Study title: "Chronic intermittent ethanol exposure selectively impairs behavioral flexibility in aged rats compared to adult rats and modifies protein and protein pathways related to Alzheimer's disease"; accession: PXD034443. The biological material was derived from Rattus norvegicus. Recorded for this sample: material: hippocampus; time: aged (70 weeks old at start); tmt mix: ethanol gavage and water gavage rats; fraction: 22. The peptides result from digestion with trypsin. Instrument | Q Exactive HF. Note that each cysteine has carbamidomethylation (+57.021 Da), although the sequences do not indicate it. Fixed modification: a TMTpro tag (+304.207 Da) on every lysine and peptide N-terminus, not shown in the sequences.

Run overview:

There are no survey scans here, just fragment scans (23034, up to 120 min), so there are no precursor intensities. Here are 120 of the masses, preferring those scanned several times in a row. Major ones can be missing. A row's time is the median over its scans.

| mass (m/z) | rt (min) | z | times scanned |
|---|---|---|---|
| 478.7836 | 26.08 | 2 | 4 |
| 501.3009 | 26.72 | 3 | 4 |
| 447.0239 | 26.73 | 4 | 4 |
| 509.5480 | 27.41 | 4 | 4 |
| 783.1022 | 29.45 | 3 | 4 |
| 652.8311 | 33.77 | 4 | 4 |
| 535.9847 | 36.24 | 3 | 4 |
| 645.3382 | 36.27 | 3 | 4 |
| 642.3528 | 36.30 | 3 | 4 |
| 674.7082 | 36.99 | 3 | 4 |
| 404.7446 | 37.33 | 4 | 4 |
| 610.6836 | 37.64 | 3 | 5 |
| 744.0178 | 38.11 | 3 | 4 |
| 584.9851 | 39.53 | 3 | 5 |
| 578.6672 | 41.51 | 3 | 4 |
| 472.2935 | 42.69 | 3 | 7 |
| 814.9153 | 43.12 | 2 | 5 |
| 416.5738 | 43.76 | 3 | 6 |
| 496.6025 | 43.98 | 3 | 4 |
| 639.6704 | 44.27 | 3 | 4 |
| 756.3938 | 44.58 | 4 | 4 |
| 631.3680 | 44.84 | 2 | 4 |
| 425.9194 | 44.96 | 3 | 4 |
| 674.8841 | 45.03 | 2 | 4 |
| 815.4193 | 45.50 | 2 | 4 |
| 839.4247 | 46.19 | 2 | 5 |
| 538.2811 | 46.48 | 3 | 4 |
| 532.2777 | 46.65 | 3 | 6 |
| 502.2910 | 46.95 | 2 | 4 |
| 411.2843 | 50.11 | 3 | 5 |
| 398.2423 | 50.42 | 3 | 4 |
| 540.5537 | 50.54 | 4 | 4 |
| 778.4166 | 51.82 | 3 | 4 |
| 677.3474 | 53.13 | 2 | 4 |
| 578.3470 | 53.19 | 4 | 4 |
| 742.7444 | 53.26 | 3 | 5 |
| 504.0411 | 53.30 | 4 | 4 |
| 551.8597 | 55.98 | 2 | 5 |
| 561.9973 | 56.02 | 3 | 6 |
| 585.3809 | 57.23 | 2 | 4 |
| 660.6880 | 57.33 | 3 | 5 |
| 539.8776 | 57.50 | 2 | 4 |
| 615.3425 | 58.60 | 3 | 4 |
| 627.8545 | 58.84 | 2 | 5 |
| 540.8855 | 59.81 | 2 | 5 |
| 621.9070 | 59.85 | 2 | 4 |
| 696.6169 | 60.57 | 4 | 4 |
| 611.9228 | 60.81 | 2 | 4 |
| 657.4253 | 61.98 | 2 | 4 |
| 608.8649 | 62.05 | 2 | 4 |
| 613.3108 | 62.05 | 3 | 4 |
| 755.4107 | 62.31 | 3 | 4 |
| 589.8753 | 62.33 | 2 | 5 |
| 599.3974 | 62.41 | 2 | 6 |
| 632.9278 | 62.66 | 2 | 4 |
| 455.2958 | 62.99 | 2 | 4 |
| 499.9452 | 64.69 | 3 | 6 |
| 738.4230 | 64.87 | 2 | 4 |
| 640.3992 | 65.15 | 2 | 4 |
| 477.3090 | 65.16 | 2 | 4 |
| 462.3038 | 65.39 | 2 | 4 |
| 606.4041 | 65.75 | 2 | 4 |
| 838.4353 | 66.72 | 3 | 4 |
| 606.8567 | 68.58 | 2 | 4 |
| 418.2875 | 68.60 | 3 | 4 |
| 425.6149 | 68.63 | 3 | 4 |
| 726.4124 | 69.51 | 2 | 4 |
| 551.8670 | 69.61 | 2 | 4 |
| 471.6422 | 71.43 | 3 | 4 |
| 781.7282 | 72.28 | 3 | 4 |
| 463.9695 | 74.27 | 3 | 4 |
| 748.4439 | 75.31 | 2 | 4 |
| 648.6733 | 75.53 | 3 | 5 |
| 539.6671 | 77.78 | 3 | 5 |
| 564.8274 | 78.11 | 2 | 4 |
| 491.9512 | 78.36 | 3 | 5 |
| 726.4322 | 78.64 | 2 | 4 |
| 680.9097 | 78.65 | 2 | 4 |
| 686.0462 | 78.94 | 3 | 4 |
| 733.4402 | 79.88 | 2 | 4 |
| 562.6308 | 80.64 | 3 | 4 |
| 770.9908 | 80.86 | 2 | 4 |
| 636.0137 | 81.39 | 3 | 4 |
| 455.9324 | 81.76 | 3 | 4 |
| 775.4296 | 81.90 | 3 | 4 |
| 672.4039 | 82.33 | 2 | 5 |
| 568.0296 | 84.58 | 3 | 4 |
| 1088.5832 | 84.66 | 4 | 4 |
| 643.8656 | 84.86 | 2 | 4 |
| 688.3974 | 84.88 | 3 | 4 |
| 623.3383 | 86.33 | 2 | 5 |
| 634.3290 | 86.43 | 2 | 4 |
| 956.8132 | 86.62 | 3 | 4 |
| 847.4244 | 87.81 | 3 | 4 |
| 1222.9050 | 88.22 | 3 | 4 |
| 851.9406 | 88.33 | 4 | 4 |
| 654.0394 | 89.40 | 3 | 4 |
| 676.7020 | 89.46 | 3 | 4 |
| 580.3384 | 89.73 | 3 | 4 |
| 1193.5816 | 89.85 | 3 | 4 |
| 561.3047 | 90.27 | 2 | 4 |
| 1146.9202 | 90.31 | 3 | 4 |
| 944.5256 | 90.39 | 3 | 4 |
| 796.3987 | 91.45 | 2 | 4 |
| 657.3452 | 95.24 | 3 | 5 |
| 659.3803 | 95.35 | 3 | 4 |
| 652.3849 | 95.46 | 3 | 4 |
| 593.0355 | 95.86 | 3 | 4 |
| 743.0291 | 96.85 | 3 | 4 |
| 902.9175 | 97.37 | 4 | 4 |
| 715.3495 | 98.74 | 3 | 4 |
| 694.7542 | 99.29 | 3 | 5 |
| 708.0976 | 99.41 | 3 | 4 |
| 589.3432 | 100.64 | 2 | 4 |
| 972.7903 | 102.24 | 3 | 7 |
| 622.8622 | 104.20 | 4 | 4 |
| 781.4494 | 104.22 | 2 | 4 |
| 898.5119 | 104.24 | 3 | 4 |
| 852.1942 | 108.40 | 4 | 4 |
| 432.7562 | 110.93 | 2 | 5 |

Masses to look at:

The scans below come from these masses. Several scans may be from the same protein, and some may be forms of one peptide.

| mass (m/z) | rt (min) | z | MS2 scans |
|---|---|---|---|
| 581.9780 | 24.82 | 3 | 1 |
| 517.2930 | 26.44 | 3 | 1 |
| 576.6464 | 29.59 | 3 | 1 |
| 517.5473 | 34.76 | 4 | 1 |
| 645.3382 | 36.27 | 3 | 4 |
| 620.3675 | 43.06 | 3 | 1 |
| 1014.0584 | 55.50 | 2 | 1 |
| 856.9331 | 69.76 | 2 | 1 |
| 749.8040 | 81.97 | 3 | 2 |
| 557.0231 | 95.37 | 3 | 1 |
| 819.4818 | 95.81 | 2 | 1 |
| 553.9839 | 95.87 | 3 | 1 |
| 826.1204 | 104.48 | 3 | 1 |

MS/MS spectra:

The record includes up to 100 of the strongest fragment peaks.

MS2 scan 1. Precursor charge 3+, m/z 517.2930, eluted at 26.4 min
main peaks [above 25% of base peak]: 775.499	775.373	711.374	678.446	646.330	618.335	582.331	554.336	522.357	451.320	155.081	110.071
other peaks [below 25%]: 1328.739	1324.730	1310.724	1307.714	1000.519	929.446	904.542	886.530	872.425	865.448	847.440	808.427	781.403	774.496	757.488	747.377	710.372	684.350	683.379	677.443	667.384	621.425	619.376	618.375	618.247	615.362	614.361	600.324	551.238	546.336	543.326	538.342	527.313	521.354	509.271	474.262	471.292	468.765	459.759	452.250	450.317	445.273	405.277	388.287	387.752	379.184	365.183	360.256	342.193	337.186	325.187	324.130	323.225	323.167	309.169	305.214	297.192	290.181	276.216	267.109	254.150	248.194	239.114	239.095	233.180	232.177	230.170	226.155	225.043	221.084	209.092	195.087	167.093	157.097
Top hit: M(ox)GHEPGVAK
Est. probability: 99%
Also possible: none
Ions assigned: 110.071 (imm. H), 155.081 (int. PG), 157.097 (int. GV), 167.093 (int. GH-28), 195.087 (int. GH), 239.114 (int. HE-28), 254.150 (int. PGV), 267.109 (int. HE), 305.214 (intact tag), 324.130 (int. GHE), 325.187 (int. PGVA), 379.184 (b4-18^2), 445.273 (b2-64), 451.320 (y1), 452.250 (b1), 509.271 (b2), 522.357 (y2), 582.331 (b3-64), 618.335 (a3), 621.425 (y3), 646.330 (b3), 678.446 (y4), 711.374 (b4-64), 747.377 (a4), 775.373 (b4), 775.499 (y5), 808.427 (b5-64), 865.448 (b6-64), 872.425 (b5), 886.530 (y6-18), 904.542 (y6), 929.446 (b6)

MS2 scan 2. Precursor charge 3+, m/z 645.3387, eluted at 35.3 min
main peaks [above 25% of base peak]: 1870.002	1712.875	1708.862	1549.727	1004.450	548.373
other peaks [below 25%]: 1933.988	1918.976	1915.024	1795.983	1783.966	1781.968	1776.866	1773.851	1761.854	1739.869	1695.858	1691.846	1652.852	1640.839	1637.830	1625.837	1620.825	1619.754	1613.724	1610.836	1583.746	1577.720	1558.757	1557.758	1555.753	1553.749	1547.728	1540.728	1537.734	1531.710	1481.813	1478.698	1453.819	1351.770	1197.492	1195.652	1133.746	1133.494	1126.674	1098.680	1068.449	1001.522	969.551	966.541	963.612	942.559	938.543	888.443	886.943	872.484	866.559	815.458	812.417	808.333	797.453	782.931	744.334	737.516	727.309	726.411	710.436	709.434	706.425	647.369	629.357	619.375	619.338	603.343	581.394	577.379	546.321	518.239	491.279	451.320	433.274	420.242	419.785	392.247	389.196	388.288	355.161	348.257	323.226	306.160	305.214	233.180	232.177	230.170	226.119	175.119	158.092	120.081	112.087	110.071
Top hit: KEPYPEEM(ox)MR
Est. probability: 85%
Also possible: none
Ions assigned: 112.087 (imm. R-17), 158.092 (y1-17), 175.119 (y1), 305.214 (intact tag), 306.160 (y2), 389.196 (y3-64), 518.239 (y4-64), 737.516 (b1), 744.334 (y6-64), 808.333 (y6), 866.559 (b2), 963.612 (b3), 1004.450 (y8-64), 1068.449 (y8), 1098.680 (a4), 1126.674 (b4), 1133.494 (y9-64), 1197.492 (y9), 1453.819 (a7), 1481.813 (b7), 1610.836 (b8-18)

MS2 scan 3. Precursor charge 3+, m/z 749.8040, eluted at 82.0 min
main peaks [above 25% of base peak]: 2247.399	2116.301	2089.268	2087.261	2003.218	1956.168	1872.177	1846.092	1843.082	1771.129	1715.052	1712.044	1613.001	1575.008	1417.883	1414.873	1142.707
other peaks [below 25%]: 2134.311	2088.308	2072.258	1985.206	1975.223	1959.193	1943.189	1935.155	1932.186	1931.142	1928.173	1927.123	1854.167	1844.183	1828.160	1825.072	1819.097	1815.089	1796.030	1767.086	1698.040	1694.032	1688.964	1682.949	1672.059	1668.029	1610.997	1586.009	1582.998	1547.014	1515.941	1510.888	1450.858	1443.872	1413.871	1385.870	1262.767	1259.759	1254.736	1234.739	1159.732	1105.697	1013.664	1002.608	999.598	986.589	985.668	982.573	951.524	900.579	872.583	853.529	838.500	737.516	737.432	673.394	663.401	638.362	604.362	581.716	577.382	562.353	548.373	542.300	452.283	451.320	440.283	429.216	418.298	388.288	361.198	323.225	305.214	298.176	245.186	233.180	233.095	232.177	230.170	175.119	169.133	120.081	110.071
Top hit: KYLEKPVTMLL
Est. probability: 99%
Also possible: none
Ions assigned: 245.186 (y2), 298.176 (int. PVT), 305.214 (intact tag), 429.216 (int. PVTM), 542.300 (int. PVTML), 673.394 (y6), 737.516 (b1), 838.500 (int. YLEK), 872.583 (a2), 900.579 (b2), 985.668 (a3), 1013.664 (b3), 1105.697 (y7), 1142.707 (b4), 1234.739 (y8), 1510.888 (y10), 1547.014 (a5), 1575.008 (b5), 1672.059 (b6), 1771.129 (b7), 1844.183 (a8), 1854.167 (b8-18), 1872.177 (b8), 1975.223 (a9), 1985.206 (b9-18), 2003.218 (b9), 2088.308 (a10), 2116.301 (b10), 2247.399 (precursor)

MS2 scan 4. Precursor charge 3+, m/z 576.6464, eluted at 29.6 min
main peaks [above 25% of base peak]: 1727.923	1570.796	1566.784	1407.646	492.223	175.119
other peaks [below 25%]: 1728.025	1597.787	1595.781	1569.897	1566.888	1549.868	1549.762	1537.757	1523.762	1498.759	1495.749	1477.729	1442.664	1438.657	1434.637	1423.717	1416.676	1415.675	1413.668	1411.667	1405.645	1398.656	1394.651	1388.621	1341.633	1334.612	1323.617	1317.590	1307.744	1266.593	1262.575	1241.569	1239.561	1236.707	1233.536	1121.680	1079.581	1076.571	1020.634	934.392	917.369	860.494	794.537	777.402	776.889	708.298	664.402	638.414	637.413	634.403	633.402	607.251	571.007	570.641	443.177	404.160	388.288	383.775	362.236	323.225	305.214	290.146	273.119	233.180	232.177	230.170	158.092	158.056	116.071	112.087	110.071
Top hit: GKPETDAMDR
Est. probability: 99%
Also possible: none
Ions assigned: 112.087 (imm. R-17), 158.092 (y1-17), 175.119 (y1), 273.119 (y2-17), 290.146 (y2), 305.214 (intact tag), 362.236 (b1), 404.160 (y3-17), 443.177 (int. PETD), 492.223 (y4), 570.641 (precursor-18^3), 607.251 (y5), 708.298 (y6), 777.402 (b9^2), 794.537 (b2), 917.369 (y8-17), 934.392 (y8), 1020.634 (b4), 1121.680 (b5), 1236.707 (b6), 1307.744 (b7), 1727.923 (precursor)

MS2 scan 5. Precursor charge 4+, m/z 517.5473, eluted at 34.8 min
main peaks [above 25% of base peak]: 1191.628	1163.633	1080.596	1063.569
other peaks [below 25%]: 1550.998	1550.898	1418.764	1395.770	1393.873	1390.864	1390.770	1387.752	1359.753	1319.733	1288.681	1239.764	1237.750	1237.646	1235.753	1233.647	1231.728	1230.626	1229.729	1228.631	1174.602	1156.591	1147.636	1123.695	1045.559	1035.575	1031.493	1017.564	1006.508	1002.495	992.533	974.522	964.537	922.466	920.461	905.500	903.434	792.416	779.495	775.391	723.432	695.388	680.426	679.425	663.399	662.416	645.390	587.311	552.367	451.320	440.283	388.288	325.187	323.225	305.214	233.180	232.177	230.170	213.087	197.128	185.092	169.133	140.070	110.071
Top hit: SREDLSAQPVQTK
Est. probability: 99%
Also possible: none
Ions assigned: 169.133 (int. PV-28), 197.128 (int. PV), 305.214 (intact tag), 325.187 (int. QPV), 451.320 (y1), 552.367 (y2), 587.311 (b8-18^2), 662.416 (y3-18), 663.399 (y3-17), 680.426 (y3), 775.391 (b4-17), 779.495 (y4), 792.416 (b4), 905.500 (b5), 964.537 (a6), 974.522 (b6-18), 992.533 (b6), 1035.575 (a7), 1045.559 (b7-18), 1063.569 (b7), 1163.633 (a8), 1174.602 (b8-17), 1191.628 (b8), 1288.681 (b9), 1359.753 (a10), 1387.752 (b10)

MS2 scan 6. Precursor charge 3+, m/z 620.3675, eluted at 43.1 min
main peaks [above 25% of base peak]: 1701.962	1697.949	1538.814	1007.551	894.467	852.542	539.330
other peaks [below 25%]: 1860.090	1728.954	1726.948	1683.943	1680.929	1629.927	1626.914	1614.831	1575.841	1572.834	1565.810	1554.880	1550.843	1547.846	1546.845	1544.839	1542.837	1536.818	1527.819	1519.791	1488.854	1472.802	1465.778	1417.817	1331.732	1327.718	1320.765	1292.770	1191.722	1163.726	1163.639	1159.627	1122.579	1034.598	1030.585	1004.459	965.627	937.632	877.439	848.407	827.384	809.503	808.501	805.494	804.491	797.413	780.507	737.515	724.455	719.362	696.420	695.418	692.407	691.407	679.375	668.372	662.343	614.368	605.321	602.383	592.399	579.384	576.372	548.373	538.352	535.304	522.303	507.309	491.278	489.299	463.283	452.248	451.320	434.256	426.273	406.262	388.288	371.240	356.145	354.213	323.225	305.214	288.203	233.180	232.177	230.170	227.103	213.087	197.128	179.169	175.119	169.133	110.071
Top hit: KDLPEEPAPVR
Est. probability: 99%
Also possible: none
Ions assigned: 175.119 (y1), 305.214 (intact tag), 354.213 (y3-17), 356.145 (int. PEE), 371.240 (y3), 522.303 (y5-17), 539.330 (y5), 614.368 (precursor-18^3), 668.372 (y6), 737.515 (b1), 797.413 (y7), 852.542 (b2), 877.439 (y8-17), 894.467 (y8), 937.632 (a3), 965.627 (b3), 1007.551 (y9), 1122.579 (y10), 1163.726 (a5), 1191.722 (b5), 1292.770 (a6), 1320.765 (b6), 1417.817 (b7), 1488.854 (b8)

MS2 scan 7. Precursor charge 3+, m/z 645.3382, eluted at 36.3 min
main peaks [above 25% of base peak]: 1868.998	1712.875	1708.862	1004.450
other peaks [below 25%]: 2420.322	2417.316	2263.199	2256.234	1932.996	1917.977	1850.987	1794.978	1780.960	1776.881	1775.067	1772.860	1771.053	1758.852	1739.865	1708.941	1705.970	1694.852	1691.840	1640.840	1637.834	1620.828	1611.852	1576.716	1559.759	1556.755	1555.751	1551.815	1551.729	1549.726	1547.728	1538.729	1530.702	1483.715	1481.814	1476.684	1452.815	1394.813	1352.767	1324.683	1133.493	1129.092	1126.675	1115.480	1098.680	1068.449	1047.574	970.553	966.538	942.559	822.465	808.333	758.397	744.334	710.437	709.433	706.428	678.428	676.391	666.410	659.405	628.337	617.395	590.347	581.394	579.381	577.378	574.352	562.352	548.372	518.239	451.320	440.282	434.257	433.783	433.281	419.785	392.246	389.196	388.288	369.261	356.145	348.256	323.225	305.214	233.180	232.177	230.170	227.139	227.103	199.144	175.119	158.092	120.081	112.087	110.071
Top hit: KEPYPEEM(ox)MR
Est. probability: 50%
Also possible: KEPYPEEMM(ox)R [40%]
Ions assigned for the leading candidate: 112.087 (imm. R-17), 158.092 (y1-17), 175.119 (y1), 227.103 (y3^2), 305.214 (intact tag), 356.145 (y5^2), 369.261 (b1^2), 389.196 (y3-64), 433.783 (b2^2), 518.239 (y4-64), 744.334 (y6-64), 808.333 (y6), 1004.450 (y8-64), 1068.449 (y8), 1098.680 (a4), 1126.675 (b4), 1133.493 (y9-64), 1352.767 (b6), 1481.814 (b7)

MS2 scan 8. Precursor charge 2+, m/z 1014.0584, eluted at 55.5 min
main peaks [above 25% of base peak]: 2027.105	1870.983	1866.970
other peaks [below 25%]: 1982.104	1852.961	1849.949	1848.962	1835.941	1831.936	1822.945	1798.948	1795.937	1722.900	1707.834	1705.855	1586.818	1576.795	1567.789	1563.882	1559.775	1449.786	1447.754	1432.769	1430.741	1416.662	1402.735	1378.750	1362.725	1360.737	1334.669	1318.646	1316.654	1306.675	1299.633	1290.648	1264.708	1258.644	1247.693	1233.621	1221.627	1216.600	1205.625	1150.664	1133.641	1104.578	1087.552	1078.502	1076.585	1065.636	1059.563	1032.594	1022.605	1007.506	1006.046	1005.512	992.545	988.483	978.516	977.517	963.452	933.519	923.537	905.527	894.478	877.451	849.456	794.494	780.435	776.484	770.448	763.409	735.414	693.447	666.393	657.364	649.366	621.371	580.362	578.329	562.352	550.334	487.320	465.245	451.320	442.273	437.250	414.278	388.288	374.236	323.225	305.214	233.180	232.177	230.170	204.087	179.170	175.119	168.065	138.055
Top hit: CIANNQVETLEK
Est. probability: 99%
Also possible: none
Ions assigned: 305.214 (intact tag), 437.250 (a1), 451.320 (y1), 465.245 (b1), 550.334 (a2), 562.352 (y2-18), 578.329 (b2), 580.362 (y2), 621.371 (a3), 649.366 (b3), 693.447 (y3), 735.414 (a4), 763.409 (b4), 776.484 (y4-18), 794.494 (y4), 849.456 (a5), 877.451 (b5), 905.527 (y5-18), 923.537 (y5), 977.517 (a6), 988.483 (b6-17), 1005.512 (b6), 1022.605 (y6), 1076.585 (a7), 1087.552 (b7-17), 1104.578 (b7), 1133.641 (y7-17), 1150.664 (y7), 1205.625 (a8), 1216.600 (b8-17), 1233.621 (b8), 1264.708 (y8), 1306.675 (a9), 1316.654 (b9-18), 1334.669 (b9), 1360.737 (y9-18), 1378.750 (y9), 1432.769 (y10-17), 1447.754 (b10), 1449.786 (y10), 1559.775 (b11-17), 1576.795 (b11), 2027.105 (precursor)

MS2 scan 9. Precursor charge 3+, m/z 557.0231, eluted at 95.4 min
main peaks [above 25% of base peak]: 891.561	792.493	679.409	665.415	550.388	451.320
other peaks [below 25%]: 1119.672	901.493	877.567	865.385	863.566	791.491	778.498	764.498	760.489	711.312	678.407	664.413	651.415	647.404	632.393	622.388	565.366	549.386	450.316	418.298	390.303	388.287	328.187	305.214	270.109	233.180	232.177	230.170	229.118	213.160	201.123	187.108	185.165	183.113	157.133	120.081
Top hit: LFGGLVLDVK
Est. probability: 99%
Also possible: none
Ions assigned: 120.081 (imm. F), 185.165 (int. LV-28), 201.123 (int. LD-28), 213.160 (int. LV), 229.118 (int. LD), 305.214 (intact tag), 328.187 (int. VLD), 390.303 (a1), 418.298 (b1), 451.320 (y1), 550.388 (y2), 565.366 (b2), 622.388 (b3), 647.404 (y3-18), 651.415 (a4), 665.415 (y3), 679.409 (b4), 760.489 (y4-18), 764.498 (a5), 778.498 (y4), 792.493 (b5), 863.566 (a6), 877.567 (y5), 891.561 (b6), 1119.672 (b8)

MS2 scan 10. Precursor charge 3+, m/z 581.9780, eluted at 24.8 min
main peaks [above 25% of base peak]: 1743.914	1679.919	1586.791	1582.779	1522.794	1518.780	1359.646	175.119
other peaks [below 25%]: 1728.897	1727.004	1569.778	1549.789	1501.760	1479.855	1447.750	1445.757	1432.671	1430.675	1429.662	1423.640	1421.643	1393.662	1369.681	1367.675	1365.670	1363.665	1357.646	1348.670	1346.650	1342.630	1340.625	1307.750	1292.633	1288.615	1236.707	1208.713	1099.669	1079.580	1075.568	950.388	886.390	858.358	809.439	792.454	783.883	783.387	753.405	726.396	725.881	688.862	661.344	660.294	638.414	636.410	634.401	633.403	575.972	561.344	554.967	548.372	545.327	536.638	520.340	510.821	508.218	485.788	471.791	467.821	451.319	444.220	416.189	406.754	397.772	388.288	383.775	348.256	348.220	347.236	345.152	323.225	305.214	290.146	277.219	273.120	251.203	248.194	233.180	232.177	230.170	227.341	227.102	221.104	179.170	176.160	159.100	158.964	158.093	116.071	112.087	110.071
Compared with scan 4, this peptide measures about 15.99 Da heavier. Shared peaks include scan 4's b6, b7, y1 and y2. Shifted by that mass: scan 4's y4 to 508.218, y8 to 950.388.
Top hit: GKPETDAM(ox)DR
Est. probability: 90%
Also possible: none
Ions assigned: 112.087 (imm. R-17), 158.093 (y1-17), 175.119 (y1), 273.120 (y2-17), 290.146 (y2), 305.214 (intact tag), 397.772 (b2^2), 444.220 (y4-64), 508.218 (y4), 510.821 (b4^2), 561.344 (b5^2), 575.972 (precursor-18^3), 660.294 (y6-64), 886.390 (y8-64), 950.388 (y8), 1208.713 (a6), 1236.707 (b6), 1307.750 (b7), 1365.670 (y9-17), 1743.914 (precursor)

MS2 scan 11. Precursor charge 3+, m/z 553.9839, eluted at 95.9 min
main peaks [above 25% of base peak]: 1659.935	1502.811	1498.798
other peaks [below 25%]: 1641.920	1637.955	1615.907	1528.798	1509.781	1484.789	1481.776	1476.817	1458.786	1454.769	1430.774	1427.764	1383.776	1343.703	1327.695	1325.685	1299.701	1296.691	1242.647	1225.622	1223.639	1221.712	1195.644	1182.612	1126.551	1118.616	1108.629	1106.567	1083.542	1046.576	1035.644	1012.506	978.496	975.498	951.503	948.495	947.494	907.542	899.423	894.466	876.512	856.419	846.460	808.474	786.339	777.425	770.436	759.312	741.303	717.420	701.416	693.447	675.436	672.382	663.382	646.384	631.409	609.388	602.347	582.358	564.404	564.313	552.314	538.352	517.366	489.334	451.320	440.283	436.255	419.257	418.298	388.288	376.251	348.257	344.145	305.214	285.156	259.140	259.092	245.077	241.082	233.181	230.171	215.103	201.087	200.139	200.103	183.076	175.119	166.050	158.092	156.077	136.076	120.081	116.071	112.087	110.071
Top hit: IVNLLNDLYTR with a sodium ion in place of a proton (+21.982 Da); the site is not settled
Est. probability: 40%
Also possible: none
Ions assigned: 112.087 (imm. R-17), 136.076 (imm. Y), 158.092 (y1-17), 175.119 (y1), 259.140 (y2-17), 305.214 (intact tag), 418.298 (b1), 517.366 (b2), 552.314 (y4), 631.409 (b3), 786.339 (y6-17), 899.423 (y7-17), 1012.506 (y8-17), 1108.629 (b7), 1126.551 (y9-17), 1221.712 (b8), 1225.622 (y10-17), 1242.647 (y10), 1659.935 (precursor)

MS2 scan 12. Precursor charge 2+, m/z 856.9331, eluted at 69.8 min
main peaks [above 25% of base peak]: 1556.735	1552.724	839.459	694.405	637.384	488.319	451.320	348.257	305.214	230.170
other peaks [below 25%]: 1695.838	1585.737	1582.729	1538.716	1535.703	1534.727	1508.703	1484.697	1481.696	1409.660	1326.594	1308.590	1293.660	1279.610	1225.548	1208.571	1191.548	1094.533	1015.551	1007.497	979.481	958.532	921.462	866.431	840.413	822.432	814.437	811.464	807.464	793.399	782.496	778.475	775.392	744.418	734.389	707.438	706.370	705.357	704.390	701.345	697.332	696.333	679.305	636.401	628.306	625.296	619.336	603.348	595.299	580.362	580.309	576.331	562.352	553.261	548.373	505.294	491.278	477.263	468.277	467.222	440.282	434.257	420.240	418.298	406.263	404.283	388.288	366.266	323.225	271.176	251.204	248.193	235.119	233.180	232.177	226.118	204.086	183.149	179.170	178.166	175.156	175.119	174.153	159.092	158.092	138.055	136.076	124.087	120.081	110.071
Top hit: EANSSWMDTVIR
Est. probability: 99%
Also possible: none
Ions assigned: 158.092 (y1-17), 159.092 (imm. W), 175.119 (y1), 271.176 (y2-17), 305.214 (intact tag), 406.263 (a1), 434.257 (b1), 488.319 (y4), 505.294 (b2), 603.348 (y5), 619.336 (b3), 706.370 (b4), 734.389 (y6), 775.392 (b5-18), 793.399 (b5), 979.481 (b6), 1007.497 (y8), 1094.533 (y9), 1191.548 (y10-17), 1208.571 (y10), 1225.548 (b8), 1279.610 (y11), 1308.590 (b9-18), 1326.594 (b9)

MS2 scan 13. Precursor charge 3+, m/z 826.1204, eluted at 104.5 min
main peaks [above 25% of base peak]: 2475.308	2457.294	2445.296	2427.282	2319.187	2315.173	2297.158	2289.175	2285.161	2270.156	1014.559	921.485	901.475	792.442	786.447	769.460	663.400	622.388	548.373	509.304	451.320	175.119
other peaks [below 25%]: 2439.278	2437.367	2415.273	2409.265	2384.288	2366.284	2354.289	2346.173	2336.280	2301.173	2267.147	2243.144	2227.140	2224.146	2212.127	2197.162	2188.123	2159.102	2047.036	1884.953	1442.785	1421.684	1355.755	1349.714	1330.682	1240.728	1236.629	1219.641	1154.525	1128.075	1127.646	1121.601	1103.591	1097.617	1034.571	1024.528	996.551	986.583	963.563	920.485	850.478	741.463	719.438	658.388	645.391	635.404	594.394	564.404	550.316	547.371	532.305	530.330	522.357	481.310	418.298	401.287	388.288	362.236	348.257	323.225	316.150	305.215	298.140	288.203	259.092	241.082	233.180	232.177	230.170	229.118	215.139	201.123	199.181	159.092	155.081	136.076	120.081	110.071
Top hit: ASSIEEISDLILDQQELLR
Est. probability: 99%
Also possible: none
Ions assigned: 175.119 (y1), 288.203 (y2), 298.140 (int. ISD-18), 305.215 (intact tag), 316.150 (int. ISD), 348.257 (a1), 401.287 (y3), 530.330 (y4), 532.305 (b3-18), 550.316 (b3), 635.404 (a4), 645.391 (b4-18), 658.388 (y5), 663.400 (b4), 786.447 (y6), 792.442 (b5), 901.475 (y7), 921.485 (b6), 996.551 (y8-18), 1014.559 (y8), 1034.571 (b7), 1103.591 (b8-18), 1121.601 (b8), 1127.646 (y9), 1236.629 (b9), 1240.728 (y10), 1349.714 (b10), 1355.755 (y11), 1442.785 (y12)

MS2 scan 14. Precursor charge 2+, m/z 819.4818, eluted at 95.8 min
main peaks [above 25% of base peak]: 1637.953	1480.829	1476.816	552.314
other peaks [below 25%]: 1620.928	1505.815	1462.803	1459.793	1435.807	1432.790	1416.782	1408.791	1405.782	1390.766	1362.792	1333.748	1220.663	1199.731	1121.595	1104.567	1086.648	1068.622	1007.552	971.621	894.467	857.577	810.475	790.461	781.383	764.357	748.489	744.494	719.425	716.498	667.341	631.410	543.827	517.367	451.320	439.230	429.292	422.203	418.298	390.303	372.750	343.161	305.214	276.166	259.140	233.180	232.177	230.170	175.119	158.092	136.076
Top hit: IVNLLNDLYTR
Est. probability: 99%
Also possible: none
Ions assigned: 136.076 (imm. Y), 158.092 (y1-17), 175.119 (y1), 259.140 (y2-17), 276.166 (y2), 305.214 (intact tag), 343.161 (int. LND), 390.303 (a1), 418.298 (b1), 422.203 (y3-17), 439.230 (y3), 517.367 (b2), 552.314 (y4), 631.410 (b3), 667.341 (y5), 716.498 (a4), 744.494 (b4), 764.357 (y6-17), 781.383 (y6), 810.475 (precursor-18^2), 857.577 (b5), 894.467 (y7), 971.621 (b6), 1007.552 (y8), 1086.648 (b7), 1104.567 (y9-17), 1121.595 (y9), 1199.731 (b8), 1220.663 (y10), 1362.792 (b9), 1637.953 (precursor)

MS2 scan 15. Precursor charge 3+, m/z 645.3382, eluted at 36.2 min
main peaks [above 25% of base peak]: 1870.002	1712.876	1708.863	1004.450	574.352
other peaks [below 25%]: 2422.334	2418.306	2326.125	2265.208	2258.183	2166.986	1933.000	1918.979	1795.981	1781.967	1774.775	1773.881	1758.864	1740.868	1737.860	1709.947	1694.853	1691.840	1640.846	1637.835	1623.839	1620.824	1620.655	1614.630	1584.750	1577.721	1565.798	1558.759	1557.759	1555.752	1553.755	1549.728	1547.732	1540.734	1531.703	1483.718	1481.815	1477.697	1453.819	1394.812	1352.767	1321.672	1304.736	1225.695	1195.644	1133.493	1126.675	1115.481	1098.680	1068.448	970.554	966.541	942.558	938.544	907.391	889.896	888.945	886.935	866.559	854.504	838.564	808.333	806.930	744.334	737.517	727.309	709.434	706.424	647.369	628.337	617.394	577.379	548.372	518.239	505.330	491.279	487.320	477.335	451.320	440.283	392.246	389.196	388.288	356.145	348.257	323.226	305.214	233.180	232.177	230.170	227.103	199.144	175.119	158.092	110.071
The same precursor as scan 2. A modification may sit on another residue here, which would move the fragments between the two sites. Shared peaks include that scan's b1, b2, b4, b7, y1, y6 and y8.
Top hit: KEPYPEEMM(ox)R
Est. probability: 75%
Also possible: KEPYPEEM(ox)MR [10%]
Ions assigned for the leading candidate: 158.092 (y1-17), 175.119 (y1), 227.103 (y3^2), 305.214 (intact tag), 356.145 (y5^2), 389.196 (y3-64), 518.239 (y4-64), 737.517 (b1), 744.334 (y6-64), 806.930 (b8^2), 808.333 (y6), 838.564 (a2), 866.559 (b2), 1004.450 (y8-64), 1068.448 (y8), 1098.680 (a4), 1126.675 (b4), 1133.493 (y9-64), 1352.767 (b6), 1453.819 (a7), 1481.815 (b7)

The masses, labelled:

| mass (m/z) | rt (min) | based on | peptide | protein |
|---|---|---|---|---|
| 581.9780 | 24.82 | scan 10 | GKPETDAM(ox)DR | Tjp1 |
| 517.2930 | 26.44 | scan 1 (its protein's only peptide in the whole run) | M(ox)GHEPGVAK | Cldn11 (rests on one peptide) |
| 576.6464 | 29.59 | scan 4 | GKPETDAMDR | Tjp1 |
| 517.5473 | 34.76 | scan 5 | SREDLSAQPVQTK | Tjp1 |
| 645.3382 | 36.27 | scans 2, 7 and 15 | KEPYPEEM(ox)MR | Tjp1 |
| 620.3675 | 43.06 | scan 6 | KDLPEEPAPVR | Lrpprc |
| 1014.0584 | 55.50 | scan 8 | CIANNQVETLEK | Lrpprc |
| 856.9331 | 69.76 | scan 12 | EANSSWMDTVIR | Dlat |
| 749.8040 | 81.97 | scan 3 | KYLEKPVTMLL | Dlat |
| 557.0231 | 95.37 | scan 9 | LFGGLVLDVK | Slc4a8 |
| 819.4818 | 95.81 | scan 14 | IVNLLNDLYTR | Gucy1b1 |
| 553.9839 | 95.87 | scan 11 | IVNLLNDLYTR + a sodium ion in place of a proton (+21.982 Da) (site open) (only a guess) | Gucy1b1, if the peptide is right |
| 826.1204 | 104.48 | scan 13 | ASSIEEISDLILDQQELLR | Slc4a8 |

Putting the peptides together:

- Scans 2, 4, 5, 7, 10 and 15: 3 peptides of Tight junction protein ZO-1 (Tjp1, A0A0G2K2P5). These scans cover residues 617-629, 1005-1014 and 1401-1410 of its 1765 residues.
- Scans 3 and 12: 2 peptides of Dihydrolipoyllysine-residue acetyltransferase component of pyruvate dehydrogenase complex, mitochondrial (Dlat, P08461). These scans cover residues 478-489 and 622-632 of its 632 residues.
- Scans 6 and 8: 2 peptides of Leucine-rich PPR motif-containing protein, mitochondrial (Lrpprc, Q5SGE0). These scans cover residues 66-76 and 929-940 of its 1392 residues.
- Scans 9 and 13: 2 peptides of Electroneutral sodium bicarbonate exchanger 1 (Slc4a8, Q6RVG2). These scans cover residues 184-202 and 451-460 of its 1092 residues.